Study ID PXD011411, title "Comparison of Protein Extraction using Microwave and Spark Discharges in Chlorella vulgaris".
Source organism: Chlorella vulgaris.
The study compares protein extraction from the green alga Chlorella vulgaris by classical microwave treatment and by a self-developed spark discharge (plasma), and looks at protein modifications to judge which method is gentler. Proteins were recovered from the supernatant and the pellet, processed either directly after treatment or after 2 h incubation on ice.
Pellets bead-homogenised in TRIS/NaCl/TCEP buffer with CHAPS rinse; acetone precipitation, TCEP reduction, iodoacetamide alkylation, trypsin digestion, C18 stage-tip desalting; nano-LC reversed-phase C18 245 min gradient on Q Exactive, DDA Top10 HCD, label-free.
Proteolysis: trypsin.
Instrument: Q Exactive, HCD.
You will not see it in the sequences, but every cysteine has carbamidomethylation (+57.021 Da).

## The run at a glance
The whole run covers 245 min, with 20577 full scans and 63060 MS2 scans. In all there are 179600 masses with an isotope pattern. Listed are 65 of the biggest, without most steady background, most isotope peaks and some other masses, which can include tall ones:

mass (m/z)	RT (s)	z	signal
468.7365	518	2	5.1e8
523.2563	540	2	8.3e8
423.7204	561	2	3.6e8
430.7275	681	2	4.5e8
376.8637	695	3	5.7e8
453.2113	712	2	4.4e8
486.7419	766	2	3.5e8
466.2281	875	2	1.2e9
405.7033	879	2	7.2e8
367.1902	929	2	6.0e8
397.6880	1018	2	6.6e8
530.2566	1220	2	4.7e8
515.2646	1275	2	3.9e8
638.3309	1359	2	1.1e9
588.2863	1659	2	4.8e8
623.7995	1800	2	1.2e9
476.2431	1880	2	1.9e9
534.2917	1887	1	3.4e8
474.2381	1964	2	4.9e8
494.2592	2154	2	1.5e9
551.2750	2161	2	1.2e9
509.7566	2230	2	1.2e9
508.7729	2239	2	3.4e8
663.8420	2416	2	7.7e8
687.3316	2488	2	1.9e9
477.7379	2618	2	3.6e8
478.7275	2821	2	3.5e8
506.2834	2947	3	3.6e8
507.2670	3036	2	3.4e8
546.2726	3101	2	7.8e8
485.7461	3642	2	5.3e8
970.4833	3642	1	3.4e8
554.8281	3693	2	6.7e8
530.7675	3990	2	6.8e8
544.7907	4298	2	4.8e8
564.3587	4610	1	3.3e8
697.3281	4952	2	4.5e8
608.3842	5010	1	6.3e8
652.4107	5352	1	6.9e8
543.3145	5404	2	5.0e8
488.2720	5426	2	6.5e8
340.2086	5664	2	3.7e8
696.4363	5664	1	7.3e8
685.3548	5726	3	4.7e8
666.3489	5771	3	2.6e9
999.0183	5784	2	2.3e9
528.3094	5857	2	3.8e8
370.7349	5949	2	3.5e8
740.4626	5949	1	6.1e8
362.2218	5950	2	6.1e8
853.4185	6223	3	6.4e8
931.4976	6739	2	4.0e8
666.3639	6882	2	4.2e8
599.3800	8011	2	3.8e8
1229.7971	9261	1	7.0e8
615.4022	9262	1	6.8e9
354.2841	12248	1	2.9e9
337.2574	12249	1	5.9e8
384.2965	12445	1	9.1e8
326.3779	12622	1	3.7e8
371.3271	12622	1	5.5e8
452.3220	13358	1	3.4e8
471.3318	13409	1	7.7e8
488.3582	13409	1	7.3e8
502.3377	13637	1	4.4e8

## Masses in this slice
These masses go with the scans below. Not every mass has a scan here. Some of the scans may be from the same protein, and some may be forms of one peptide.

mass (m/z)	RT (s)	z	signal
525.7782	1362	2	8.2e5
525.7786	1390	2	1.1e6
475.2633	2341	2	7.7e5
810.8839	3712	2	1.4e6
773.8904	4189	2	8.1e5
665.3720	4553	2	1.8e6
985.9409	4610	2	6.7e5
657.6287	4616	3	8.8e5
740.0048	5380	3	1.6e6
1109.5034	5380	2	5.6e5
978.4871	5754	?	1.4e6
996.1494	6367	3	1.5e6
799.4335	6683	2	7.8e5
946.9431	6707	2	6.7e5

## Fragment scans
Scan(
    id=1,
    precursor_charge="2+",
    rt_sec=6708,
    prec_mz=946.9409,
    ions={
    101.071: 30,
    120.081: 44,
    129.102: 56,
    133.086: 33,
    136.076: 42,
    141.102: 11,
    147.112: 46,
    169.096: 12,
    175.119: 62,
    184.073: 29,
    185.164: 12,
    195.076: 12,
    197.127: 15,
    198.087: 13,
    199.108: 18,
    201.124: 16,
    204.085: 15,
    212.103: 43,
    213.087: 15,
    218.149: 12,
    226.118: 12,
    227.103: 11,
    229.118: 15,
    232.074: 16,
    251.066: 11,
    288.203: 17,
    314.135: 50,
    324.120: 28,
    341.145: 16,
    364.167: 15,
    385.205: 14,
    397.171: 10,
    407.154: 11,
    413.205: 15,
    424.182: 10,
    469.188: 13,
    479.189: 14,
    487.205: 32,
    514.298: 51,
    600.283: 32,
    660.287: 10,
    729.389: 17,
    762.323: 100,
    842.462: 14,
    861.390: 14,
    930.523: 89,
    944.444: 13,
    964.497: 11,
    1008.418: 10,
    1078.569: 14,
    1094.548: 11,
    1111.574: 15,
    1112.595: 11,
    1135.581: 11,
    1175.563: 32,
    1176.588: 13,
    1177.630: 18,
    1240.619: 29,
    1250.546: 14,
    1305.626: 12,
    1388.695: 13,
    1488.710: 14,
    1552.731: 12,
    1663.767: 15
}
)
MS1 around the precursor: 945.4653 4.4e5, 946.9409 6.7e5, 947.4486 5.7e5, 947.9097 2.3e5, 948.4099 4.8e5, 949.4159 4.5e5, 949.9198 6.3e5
Peptide call: NPETFEWM(+15.99)LNTPELR, fair, 70%; else something unlisted, speculative, 30%
From: STI1 domain-containing protein (D9Q98_009897, A0A9D4YSQ9), if the peptide is right
Marked peaks: 120.081: F immonium; 175.119: y(1); 195.076: b(2)-NH3; 212.103: b(2); 288.203: y(2); 324.120: b(3)-NH3; 341.145: b(3); 424.182: b(4)-H2O; 514.298: y(4); 729.389: y(6); 842.462: y(7); 1552.731: y(12); 1663.767: y(13)-H2O

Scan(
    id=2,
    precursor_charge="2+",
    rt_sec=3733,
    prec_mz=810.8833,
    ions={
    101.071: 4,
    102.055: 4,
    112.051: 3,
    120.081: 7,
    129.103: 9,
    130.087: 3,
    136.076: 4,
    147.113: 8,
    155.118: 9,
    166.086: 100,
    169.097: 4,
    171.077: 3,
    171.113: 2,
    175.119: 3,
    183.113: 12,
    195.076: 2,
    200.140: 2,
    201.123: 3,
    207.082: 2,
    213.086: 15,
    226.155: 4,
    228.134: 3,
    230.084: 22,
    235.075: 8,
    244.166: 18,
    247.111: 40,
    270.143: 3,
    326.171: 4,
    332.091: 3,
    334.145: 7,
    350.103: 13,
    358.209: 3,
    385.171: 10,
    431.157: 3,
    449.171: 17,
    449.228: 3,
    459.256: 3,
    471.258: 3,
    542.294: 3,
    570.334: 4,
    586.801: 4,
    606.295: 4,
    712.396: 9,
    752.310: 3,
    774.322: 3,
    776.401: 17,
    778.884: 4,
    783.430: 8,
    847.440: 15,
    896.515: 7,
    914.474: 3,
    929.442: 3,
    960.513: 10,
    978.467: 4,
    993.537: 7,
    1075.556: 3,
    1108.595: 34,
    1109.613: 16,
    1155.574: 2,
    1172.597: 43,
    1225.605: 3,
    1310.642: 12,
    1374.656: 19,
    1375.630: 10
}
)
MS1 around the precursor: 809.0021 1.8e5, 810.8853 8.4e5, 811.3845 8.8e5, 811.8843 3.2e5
Peptide call: VM(+15.99)SDPDLAGLM(+15.99)TNPK, firm, 99%
From: STI1 domain-containing protein (D9Q98_009897, A0A9D4YSQ9)
Marked peaks: 129.103: y(1)-H2O; 130.087: y(1)-NH3; 147.113: y(1); 183.113: b(2)-CH4SO; 226.155: y(2)-H2O; 244.166: y(2); 247.111: b(2); 270.143: b(3)-CH4SO; 326.171: internal PDL; 332.091: internal M(+15.99)SD-H2O; 334.145: b(3); 350.103: internal M(+15.99)SD; 358.209: y(3); 385.171: b(4)-CH4SO; 431.157: b(4)-H2O; 449.171: b(4); 459.256: y(4); 542.294: y(5)-CH4SO; 586.801: y(11)++; 606.295: y(5); 712.396: y(7)-CH4SO; 774.322: b(7); 776.401: y(7); 778.884: parent-CH4SO++; 847.440: y(8); 896.515: y(9)-CH4SO; 960.513: y(9); 1075.556: y(10); 1108.595: y(11)-CH4SO; 1155.574: y(11)-NH3; 1172.597: y(11); 1374.656: y(13)

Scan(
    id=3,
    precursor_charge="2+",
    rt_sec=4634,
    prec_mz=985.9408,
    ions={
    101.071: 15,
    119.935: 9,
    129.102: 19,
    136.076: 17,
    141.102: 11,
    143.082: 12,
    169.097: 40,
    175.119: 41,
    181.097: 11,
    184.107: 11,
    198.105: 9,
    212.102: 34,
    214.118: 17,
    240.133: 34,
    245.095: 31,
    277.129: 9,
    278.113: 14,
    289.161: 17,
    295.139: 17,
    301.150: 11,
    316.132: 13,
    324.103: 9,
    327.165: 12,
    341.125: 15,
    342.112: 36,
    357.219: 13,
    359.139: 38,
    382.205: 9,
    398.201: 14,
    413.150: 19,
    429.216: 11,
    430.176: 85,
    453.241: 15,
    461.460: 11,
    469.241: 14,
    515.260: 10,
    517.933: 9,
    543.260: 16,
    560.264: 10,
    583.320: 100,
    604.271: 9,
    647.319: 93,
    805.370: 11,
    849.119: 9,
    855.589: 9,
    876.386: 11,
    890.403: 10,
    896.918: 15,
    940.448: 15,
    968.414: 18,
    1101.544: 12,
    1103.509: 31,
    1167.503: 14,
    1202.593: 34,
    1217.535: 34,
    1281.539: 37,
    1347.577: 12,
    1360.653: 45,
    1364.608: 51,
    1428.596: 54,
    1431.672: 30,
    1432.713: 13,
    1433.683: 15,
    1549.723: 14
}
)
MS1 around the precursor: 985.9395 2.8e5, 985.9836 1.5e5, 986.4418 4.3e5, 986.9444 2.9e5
Peptide call: NPM(+15.99)AIFNYQNDPEVM(+15.99)R, firm, 99%
From: STI1 domain-containing protein (D9Q98_009897, A0A9D4YSQ9)
Marked peaks: 101.071: Q immonium; 136.076: Y immonium; 175.119: y(1); 184.107: a(2); 212.102: b(2); 295.139: b(3)-CH4SO; 316.132: internal PM(+15.99)A; 341.125: b(3)-H2O; 342.112: b(3)-NH3; 359.139: b(3); 413.150: b(4)-NH3; 429.216: internal PM(+15.99)AI; 430.176: b(4); 515.260: a(5); 543.260: b(5); 583.320: y(5)-CH4SO; 647.319: y(5); 876.386: y(7); 940.448: y(8)-CH4SO; 1103.509: y(9)-CH4SO; 1167.503: y(9); 1281.539: y(10); 1428.596: y(11)

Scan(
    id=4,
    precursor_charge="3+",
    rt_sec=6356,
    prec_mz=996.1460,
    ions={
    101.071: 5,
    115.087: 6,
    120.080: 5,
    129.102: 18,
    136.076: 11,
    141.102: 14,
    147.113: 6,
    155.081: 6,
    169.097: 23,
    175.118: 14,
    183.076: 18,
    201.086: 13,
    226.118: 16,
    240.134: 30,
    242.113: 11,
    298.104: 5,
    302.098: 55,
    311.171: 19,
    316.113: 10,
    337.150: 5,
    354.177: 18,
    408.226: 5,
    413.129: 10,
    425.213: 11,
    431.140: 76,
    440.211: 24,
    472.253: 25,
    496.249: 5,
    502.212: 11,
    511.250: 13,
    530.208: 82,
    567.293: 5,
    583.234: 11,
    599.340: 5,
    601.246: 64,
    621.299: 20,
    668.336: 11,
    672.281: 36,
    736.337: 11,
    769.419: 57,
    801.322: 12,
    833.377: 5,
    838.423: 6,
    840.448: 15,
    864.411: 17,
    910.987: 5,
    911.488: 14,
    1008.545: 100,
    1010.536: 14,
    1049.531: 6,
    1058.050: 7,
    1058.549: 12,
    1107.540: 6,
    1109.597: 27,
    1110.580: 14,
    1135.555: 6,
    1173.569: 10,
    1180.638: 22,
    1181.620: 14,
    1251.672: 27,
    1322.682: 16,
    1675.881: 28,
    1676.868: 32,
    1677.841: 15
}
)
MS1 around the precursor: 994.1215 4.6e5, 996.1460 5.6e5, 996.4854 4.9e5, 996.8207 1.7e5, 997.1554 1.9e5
Peptide call: (+42.01)-SADDVAAEAPAAAEPQQAAATPAAPSLPAER, firm, 99%
From: Uncharacterized protein (D9Q98_007053, A0A9D4YUV2)
Marked peaks: 101.071: Q immonium; 141.102: internal AP-CO; 169.097: internal AP; 175.118: y(1); 183.076: b(2)-H2O; 201.086: b(2); 226.118: internal PQ; 240.134: internal APA; 298.104: b(3)-H2O; 302.098: internal ADD; 311.171: internal APAA; 316.113: b(3); 354.177: internal PQQ; 413.129: b(4)-H2O; 425.213: internal PQQA; 431.140: b(4); 440.211: internal PAAAE; 472.253: y(4); 496.249: internal PQQAA; 502.212: a(5); 530.208: b(5); 583.234: b(6)-H2O; 601.246: b(6); 672.281: b(7); 769.419: y(7); 801.322: b(8); 840.448: y(8); 911.488: y(9); 1008.545: y(10); 1049.531: y(22)-NH3++; 1058.050: y(22)++; 1058.549: y(22)++ 13C; 1109.597: y(11); 1180.638: y(12); 1251.672: y(13); 1322.682: y(14); 1675.881: y(17)

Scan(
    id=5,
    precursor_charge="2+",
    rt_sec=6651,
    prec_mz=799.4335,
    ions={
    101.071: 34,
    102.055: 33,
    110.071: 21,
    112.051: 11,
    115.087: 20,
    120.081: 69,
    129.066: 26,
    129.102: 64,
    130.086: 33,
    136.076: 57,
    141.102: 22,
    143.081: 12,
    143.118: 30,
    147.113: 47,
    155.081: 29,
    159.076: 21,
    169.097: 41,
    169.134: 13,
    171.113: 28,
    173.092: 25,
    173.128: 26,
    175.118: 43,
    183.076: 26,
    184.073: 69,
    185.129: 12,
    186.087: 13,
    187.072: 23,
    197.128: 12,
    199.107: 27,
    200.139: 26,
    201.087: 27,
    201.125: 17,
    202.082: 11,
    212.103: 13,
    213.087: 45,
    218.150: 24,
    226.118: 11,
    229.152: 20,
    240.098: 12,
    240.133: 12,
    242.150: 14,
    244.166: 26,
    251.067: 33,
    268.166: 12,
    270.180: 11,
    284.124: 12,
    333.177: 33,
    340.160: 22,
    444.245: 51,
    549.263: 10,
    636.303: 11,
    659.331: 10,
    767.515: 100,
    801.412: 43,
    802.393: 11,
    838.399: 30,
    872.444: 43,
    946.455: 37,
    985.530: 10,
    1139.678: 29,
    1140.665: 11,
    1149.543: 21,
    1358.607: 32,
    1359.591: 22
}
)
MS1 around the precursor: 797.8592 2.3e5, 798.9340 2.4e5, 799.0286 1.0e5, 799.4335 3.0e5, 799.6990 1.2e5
Peptide call: EAEQGSDIPGLILVR with an M+1 precursor, tentative, 50%; else something unlisted, tentative, 50%
From: Uncharacterized protein (D9Q98_007053, A0A9D4YUV2), if the peptide is right
Marked peaks: 101.071: Q immonium; 102.055: a(1); 173.092: a(2); 175.118: y(1); 183.076: b(2)-H2O; 201.087: b(2); 767.515: y(7); 1139.678: y(11)

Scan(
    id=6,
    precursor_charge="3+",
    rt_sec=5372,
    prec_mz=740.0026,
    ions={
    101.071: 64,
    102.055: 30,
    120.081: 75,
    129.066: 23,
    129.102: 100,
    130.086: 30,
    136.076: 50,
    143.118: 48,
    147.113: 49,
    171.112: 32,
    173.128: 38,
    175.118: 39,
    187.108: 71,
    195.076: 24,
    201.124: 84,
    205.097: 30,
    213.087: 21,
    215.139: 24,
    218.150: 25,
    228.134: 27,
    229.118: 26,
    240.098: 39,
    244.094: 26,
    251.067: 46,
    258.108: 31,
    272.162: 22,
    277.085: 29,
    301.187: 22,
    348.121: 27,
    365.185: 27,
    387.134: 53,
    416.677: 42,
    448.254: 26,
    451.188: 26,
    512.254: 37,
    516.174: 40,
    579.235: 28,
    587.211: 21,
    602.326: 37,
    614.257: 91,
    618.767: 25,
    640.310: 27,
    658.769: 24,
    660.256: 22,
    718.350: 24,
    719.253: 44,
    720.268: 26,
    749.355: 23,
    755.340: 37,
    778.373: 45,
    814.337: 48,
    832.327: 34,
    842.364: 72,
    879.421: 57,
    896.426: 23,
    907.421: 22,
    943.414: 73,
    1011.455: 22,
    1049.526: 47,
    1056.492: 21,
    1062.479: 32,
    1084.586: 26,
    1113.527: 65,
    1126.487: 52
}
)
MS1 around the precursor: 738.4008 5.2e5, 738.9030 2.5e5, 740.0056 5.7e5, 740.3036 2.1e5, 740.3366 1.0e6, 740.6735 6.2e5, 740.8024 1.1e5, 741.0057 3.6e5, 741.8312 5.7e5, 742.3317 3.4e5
Peptide call: EQM(+15.99)EANLSSVGLTSDQFM(+15.99)AK, firm, 99%
From: STI1 domain-containing protein (D9Q98_009897, A0A9D4YSQ9)
Marked peaks: 101.071: Q immonium; 102.055: a(1); 120.081: F immonium; 129.102: y(1)-H2O; 130.086: y(1)-NH3; 147.113: y(1); 201.124: y(2)-NH3; 218.150: y(2); 240.098: b(2)-H2O; 258.108: b(2); 272.162: internal GLT; 301.187: y(3)-CH4SO; 348.121: internal M(+15.99)EA; 365.185: y(3); 387.134: b(3)-H2O; 448.254: y(4)-CH4SO; 512.254: y(4); 516.174: b(4)-H2O; 587.211: b(5)-H2O; 640.310: y(5); 719.253: b(6); 755.340: y(6); 778.373: y(7)-CH4SO; 814.337: b(7)-H2O; 842.364: y(7); 879.421: y(8)-CH4SO; 907.421: y(17)++; 943.414: y(8); 1049.526: y(10)-CH4SO; 1056.492: y(9); 1113.527: y(10)

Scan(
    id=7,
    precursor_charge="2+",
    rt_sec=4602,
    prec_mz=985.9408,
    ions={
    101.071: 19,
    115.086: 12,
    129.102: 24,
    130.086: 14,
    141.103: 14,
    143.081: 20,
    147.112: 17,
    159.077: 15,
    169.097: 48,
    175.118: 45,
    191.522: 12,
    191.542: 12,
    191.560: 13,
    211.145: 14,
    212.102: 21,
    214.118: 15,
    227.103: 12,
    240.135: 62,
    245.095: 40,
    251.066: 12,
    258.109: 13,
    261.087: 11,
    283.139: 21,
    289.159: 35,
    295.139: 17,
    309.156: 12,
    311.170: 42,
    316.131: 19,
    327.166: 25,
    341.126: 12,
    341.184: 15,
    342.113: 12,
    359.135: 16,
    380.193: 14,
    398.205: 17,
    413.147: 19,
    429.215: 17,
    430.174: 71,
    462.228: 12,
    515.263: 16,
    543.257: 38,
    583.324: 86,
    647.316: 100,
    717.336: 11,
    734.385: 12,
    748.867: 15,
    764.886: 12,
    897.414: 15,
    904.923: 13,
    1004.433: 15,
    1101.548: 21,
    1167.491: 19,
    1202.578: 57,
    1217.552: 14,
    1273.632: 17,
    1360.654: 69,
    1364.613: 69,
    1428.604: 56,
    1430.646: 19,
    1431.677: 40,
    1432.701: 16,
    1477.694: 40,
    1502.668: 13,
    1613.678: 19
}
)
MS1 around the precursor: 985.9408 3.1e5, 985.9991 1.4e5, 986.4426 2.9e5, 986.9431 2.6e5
Same precursor as scan 3. Recurring here: that scan's b(2), b(3), b(4), b(5), y(1), y(5) and y(11).
Peptide call: NPM(+15.99)AIFNYQNDPEVM(+15.99)R, firm, 99%
From: STI1 domain-containing protein (D9Q98_009897, A0A9D4YSQ9)
Marked peaks: 101.071: Q immonium; 175.118: y(1); 212.102: b(2); 295.139: b(3)-CH4SO; 316.131: internal PM(+15.99)A; 341.126: b(3)-H2O; 342.113: b(3)-NH3; 359.135: b(3); 413.147: b(4)-NH3; 429.215: internal PM(+15.99)AI; 430.174: b(4); 515.263: a(5); 543.257: b(5); 647.316: y(5); 1004.433: y(8); 1217.552: y(10)-CH4SO; 1364.613: y(11)-CH4SO; 1428.604: y(11); 1477.694: y(12)-CH4SO

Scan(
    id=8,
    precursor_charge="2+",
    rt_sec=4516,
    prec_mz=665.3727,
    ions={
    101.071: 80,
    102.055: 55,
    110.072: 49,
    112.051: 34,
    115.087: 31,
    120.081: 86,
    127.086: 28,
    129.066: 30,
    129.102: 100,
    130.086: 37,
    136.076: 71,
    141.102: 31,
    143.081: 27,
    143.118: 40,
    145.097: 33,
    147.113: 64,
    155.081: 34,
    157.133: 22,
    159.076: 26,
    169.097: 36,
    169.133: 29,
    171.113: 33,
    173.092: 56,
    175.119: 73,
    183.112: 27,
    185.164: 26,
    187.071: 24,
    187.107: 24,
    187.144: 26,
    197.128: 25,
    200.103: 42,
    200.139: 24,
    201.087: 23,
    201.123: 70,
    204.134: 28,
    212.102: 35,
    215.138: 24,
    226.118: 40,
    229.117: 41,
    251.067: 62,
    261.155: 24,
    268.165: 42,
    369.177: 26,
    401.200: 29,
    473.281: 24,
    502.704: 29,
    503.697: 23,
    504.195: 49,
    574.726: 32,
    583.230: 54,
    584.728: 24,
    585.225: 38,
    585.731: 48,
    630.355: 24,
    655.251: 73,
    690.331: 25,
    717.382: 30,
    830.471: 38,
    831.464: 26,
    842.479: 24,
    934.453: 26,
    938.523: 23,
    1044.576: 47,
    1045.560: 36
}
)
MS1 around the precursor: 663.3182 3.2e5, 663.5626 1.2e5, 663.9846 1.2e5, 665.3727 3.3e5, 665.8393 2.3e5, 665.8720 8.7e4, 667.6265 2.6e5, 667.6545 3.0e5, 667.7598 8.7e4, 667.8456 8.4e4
Peptide call: ATIDVLQQSINK, good, 95%
From: Uncharacterized protein (D9Q98_007053, A0A9D4YUV2)
Marked peaks: 101.071: Q immonium; 129.102: y(1)-H2O; 130.086: y(1)-NH3; 145.097: a(2); 147.113: y(1); 155.081: b(2)-H2O; 173.092: b(2); 261.155: y(2); 268.165: b(3)-H2O; 401.200: b(4); 717.382: y(6); 830.471: y(7); 1044.576: y(9)

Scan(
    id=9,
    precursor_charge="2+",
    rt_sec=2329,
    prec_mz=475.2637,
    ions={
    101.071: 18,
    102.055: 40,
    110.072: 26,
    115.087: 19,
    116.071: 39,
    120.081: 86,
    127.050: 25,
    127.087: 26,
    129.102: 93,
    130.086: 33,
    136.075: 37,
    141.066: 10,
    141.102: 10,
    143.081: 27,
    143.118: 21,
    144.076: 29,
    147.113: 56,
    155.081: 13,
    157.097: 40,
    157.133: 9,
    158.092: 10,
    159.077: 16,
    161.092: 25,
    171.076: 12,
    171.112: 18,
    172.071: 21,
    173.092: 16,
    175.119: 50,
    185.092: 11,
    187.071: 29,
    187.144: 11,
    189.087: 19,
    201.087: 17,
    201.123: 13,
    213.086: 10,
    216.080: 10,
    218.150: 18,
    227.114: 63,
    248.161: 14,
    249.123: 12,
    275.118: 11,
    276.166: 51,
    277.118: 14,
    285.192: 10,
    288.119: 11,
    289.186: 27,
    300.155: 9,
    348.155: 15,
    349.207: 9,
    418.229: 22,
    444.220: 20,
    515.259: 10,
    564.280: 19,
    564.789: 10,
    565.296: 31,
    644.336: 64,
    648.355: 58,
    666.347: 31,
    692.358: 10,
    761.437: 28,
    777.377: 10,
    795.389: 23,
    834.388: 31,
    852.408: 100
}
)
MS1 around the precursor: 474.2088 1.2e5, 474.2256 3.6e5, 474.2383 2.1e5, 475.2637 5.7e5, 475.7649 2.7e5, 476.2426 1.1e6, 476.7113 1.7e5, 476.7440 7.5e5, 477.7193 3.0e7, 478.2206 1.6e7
Peptide call: STIGELTTK, fair, 80%; else something unlisted, speculative, 20%
From: Uncharacterized protein (D9Q98_007053, A0A9D4YUV2), if the peptide is right
Marked peaks: 102.055: E immonium; 129.102: y(1)-H2O; 130.086: y(1)-NH3; 147.113: y(1); 161.092: a(2); 171.076: b(2)-H2O; 189.087: b(2); 248.161: y(2); 349.207: y(3); 648.355: y(6); 761.437: y(7)
Likely interfering peptide: VGETFEAAK (2+, m/z 476.24): 157.097: b(2); 218.150: y(2); 289.186: y(3); 418.229: y(4); 565.296: y(5); 666.347: y(6); 795.389: y(7); 852.408: y(8)

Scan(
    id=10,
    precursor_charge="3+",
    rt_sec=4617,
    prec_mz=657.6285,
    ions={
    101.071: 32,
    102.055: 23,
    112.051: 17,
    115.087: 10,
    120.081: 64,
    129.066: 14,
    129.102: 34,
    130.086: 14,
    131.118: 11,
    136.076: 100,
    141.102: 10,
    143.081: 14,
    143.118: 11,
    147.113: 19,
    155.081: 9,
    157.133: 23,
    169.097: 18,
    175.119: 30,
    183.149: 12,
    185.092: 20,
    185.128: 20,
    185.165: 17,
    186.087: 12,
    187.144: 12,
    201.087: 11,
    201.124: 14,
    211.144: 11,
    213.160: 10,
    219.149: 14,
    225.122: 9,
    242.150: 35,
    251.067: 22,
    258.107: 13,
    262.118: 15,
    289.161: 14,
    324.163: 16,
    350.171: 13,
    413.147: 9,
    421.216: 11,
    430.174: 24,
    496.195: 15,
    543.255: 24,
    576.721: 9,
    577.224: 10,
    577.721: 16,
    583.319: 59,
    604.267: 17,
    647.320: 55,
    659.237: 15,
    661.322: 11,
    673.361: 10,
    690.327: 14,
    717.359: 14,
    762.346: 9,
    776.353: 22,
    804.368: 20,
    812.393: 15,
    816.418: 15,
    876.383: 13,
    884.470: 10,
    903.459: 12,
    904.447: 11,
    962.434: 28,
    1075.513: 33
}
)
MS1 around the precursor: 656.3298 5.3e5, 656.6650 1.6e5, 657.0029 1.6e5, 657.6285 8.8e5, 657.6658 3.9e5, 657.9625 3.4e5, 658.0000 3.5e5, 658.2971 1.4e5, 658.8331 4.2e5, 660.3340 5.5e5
The same neutral mass as scan 3, in a different charge state and at about the same time. Shared peaks include scan 3's b(4), b(5), y(1), y(5) and y(7).
Peptide call: NPM(+15.99)AIFNYQNDPEVM(+15.99)R, firm, 99%
From: STI1 domain-containing protein (D9Q98_009897, A0A9D4YSQ9)
Marked peaks: 101.071: Q immonium; 102.055: E immonium; 120.081: F immonium; 136.076: Y immonium; 175.119: y(1); 324.163: y(5)++; 413.147: b(4)-NH3; 421.216: y(3); 430.174: b(4); 543.255: b(5); 583.319: y(5)-CH4SO; 647.320: y(5); 690.327: b(6); 762.346: y(6); 804.368: b(7); 812.393: y(7)-CH4SO; 876.383: y(7)

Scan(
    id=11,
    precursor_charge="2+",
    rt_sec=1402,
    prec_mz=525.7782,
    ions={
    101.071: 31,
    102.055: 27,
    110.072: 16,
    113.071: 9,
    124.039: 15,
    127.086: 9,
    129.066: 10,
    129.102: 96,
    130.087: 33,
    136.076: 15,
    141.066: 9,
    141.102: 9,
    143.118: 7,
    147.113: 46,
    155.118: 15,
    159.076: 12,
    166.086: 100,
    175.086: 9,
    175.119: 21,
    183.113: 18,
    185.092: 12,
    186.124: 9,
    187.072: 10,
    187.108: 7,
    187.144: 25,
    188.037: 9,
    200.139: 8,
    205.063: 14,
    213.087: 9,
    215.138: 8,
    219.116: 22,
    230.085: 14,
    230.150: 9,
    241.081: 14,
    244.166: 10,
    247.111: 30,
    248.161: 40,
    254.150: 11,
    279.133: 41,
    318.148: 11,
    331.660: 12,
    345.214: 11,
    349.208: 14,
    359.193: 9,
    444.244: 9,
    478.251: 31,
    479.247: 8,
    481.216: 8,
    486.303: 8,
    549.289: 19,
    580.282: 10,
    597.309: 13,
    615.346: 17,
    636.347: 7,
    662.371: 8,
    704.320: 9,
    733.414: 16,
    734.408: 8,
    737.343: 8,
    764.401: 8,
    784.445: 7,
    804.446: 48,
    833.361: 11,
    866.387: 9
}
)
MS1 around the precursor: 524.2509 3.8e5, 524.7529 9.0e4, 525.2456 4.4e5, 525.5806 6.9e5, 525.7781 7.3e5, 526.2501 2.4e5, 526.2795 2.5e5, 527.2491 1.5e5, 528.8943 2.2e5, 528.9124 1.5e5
Peptide call: VM(+15.99)AAIAETTK, firm, 99%
From: STI1 domain-containing protein (D9Q98_009897, A0A9D4YSQ9)
Marked peaks: 102.055: E immonium; 129.102: y(1)-H2O; 130.087: y(1)-NH3; 147.113: y(1); 183.113: b(2)-CH4SO; 219.116: a(2); 230.150: y(2)-H2O; 247.111: b(2); 248.161: y(2); 254.150: b(3)-CH4SO; 318.148: b(3); 349.208: y(3); 478.251: y(4); 549.289: y(5); 662.371: y(6); 733.414: y(7); 804.446: y(8)

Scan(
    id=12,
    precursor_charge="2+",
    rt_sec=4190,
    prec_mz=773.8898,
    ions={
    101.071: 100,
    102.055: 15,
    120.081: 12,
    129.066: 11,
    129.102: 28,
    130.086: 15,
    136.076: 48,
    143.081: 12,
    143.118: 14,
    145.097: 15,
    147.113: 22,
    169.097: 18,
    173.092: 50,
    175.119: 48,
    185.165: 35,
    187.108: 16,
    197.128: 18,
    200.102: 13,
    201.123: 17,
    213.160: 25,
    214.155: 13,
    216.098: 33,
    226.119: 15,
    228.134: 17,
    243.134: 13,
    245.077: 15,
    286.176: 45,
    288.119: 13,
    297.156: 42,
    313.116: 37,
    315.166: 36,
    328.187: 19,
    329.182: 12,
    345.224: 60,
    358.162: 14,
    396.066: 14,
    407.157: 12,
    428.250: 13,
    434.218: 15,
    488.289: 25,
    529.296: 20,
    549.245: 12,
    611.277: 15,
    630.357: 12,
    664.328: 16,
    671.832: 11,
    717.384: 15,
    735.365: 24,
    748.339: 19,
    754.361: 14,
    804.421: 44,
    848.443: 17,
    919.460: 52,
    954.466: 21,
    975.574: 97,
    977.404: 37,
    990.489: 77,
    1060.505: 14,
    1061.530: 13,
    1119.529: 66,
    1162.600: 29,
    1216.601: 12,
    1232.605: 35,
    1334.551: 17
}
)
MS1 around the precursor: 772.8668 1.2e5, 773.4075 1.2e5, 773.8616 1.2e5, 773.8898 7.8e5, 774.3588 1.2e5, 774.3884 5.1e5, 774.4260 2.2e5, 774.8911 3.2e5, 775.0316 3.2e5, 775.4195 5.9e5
Peptide call: VSQLEADSSAVDGLR, firm, 99%
From: Uncharacterized protein (D9Q98_007053, A0A9D4YUV2)
Marked peaks: 101.071: Q immonium; 102.055: E immonium; 169.097: b(2)-H2O; 175.119: y(1); 187.108: b(2); 297.156: b(3)-H2O; 315.166: b(3); 329.182: internal SQL; 345.224: y(3); 428.250: b(4); 630.357: y(6); 671.832: y(13)-H2O++; 717.384: y(7); 804.421: y(8); 990.489: y(10); 1119.529: y(11); 1232.605: y(12)
Likely interfering peptide: TALVTAAAIATQNSSK (2+, m/z 773.92): 147.113: y(1); 173.092: b(2); 286.176: b(3); 664.328: y(6); 735.365: y(7); 848.443: y(8); 1162.600: y(12)

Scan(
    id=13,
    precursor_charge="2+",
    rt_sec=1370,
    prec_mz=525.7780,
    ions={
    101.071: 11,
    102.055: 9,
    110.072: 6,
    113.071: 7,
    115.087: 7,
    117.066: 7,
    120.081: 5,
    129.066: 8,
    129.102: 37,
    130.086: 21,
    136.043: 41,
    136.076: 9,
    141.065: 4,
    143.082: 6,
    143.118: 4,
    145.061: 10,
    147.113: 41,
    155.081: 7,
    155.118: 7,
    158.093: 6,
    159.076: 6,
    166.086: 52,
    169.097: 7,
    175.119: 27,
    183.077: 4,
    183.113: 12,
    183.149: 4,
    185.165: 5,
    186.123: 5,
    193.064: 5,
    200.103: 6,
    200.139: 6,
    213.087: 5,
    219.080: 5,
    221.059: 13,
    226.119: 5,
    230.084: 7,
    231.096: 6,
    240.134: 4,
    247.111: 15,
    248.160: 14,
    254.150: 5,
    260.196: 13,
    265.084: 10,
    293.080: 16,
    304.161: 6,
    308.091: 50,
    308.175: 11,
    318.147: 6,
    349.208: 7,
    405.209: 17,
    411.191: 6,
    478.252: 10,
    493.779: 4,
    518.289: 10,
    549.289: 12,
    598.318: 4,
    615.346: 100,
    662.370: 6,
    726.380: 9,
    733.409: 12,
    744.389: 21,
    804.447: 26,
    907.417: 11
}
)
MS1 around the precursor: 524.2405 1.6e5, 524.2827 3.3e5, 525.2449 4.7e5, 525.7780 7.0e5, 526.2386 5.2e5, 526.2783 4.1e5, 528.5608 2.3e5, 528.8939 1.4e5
The same precursor as scan 11. Shared peaks include that scan's y(1), y(2), y(3), y(4), y(5), y(6), y(7) and y(8).
Peptide call: VM(+15.99)AAIAETTK, firm, 99%
From: STI1 domain-containing protein (D9Q98_009897, A0A9D4YSQ9)
Marked peaks: 102.055: E immonium; 129.102: y(1)-H2O; 130.086: y(1)-NH3; 147.113: y(1); 183.113: b(2)-CH4SO; 247.111: b(2); 248.160: y(2); 254.150: b(3)-CH4SO; 318.147: b(3); 349.208: y(3); 478.252: y(4); 493.779: parent-CH4SO++; 549.289: y(5); 662.370: y(6); 733.409: y(7); 804.447: y(8)

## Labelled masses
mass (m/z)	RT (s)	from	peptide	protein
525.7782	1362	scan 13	VM(+15.99)AAIAETTK	STI1 domain-containing protein (A0A9D4YSQ9)
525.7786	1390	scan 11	VM(+15.99)AAIAETTK	STI1 domain-containing protein (A0A9D4YSQ9)
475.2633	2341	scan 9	STIGELTTK (uncertain)	Uncharacterized protein (A0A9D4YUV2), if the peptide is right
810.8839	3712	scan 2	VM(+15.99)SDPDLAGLM(+15.99)TNPK	STI1 domain-containing protein (A0A9D4YSQ9)
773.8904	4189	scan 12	VSQLEADSSAVDGLR	Uncharacterized protein (A0A9D4YUV2)
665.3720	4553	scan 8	ATIDVLQQSINK	Uncharacterized protein (A0A9D4YUV2)
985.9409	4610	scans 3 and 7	NPM(+15.99)AIFNYQNDPEVM(+15.99)R	STI1 domain-containing protein (A0A9D4YSQ9)
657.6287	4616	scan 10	NPM(+15.99)AIFNYQNDPEVM(+15.99)R	STI1 domain-containing protein (A0A9D4YSQ9)
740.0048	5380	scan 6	EQM(+15.99)EANLSSVGLTSDQFM(+15.99)AK	STI1 domain-containing protein (A0A9D4YSQ9)
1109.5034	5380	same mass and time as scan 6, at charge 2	EQM(+15.99)EANLSSVGLTSDQFM(+15.99)AK	STI1 domain-containing protein (A0A9D4YSQ9)
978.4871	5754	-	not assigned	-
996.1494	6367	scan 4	(+42.01)-SADDVAAEAPAAAEPQQAAATPAAPSLPAER	Uncharacterized protein (A0A9D4YUV2)
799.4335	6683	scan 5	EAEQGSDIPGLILVR with an M+1 precursor (only a guess)	Uncharacterized protein (A0A9D4YUV2), if the peptide is right
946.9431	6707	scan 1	NPETFEWM(+15.99)LNTPELR (uncertain)	STI1 domain-containing protein (A0A9D4YSQ9), if the peptide is right

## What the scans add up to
- Scans 2, 3, 6, 7, 10, 11 and 13: 4 peptides of STI1 domain-containing protein (D9Q98_009897, A0A9D4YSQ9). These scans cover residues 401-461 of its 489 residues. Scan 1 may belong here too.
- Scans 4, 8 and 12: 3 peptides of Uncharacterized protein (D9Q98_007053, A0A9D4YUV2). These scans cover residues 2-32, 46-57 and 185-199 of its 623 residues. Scans 5 and 9 may belong here too.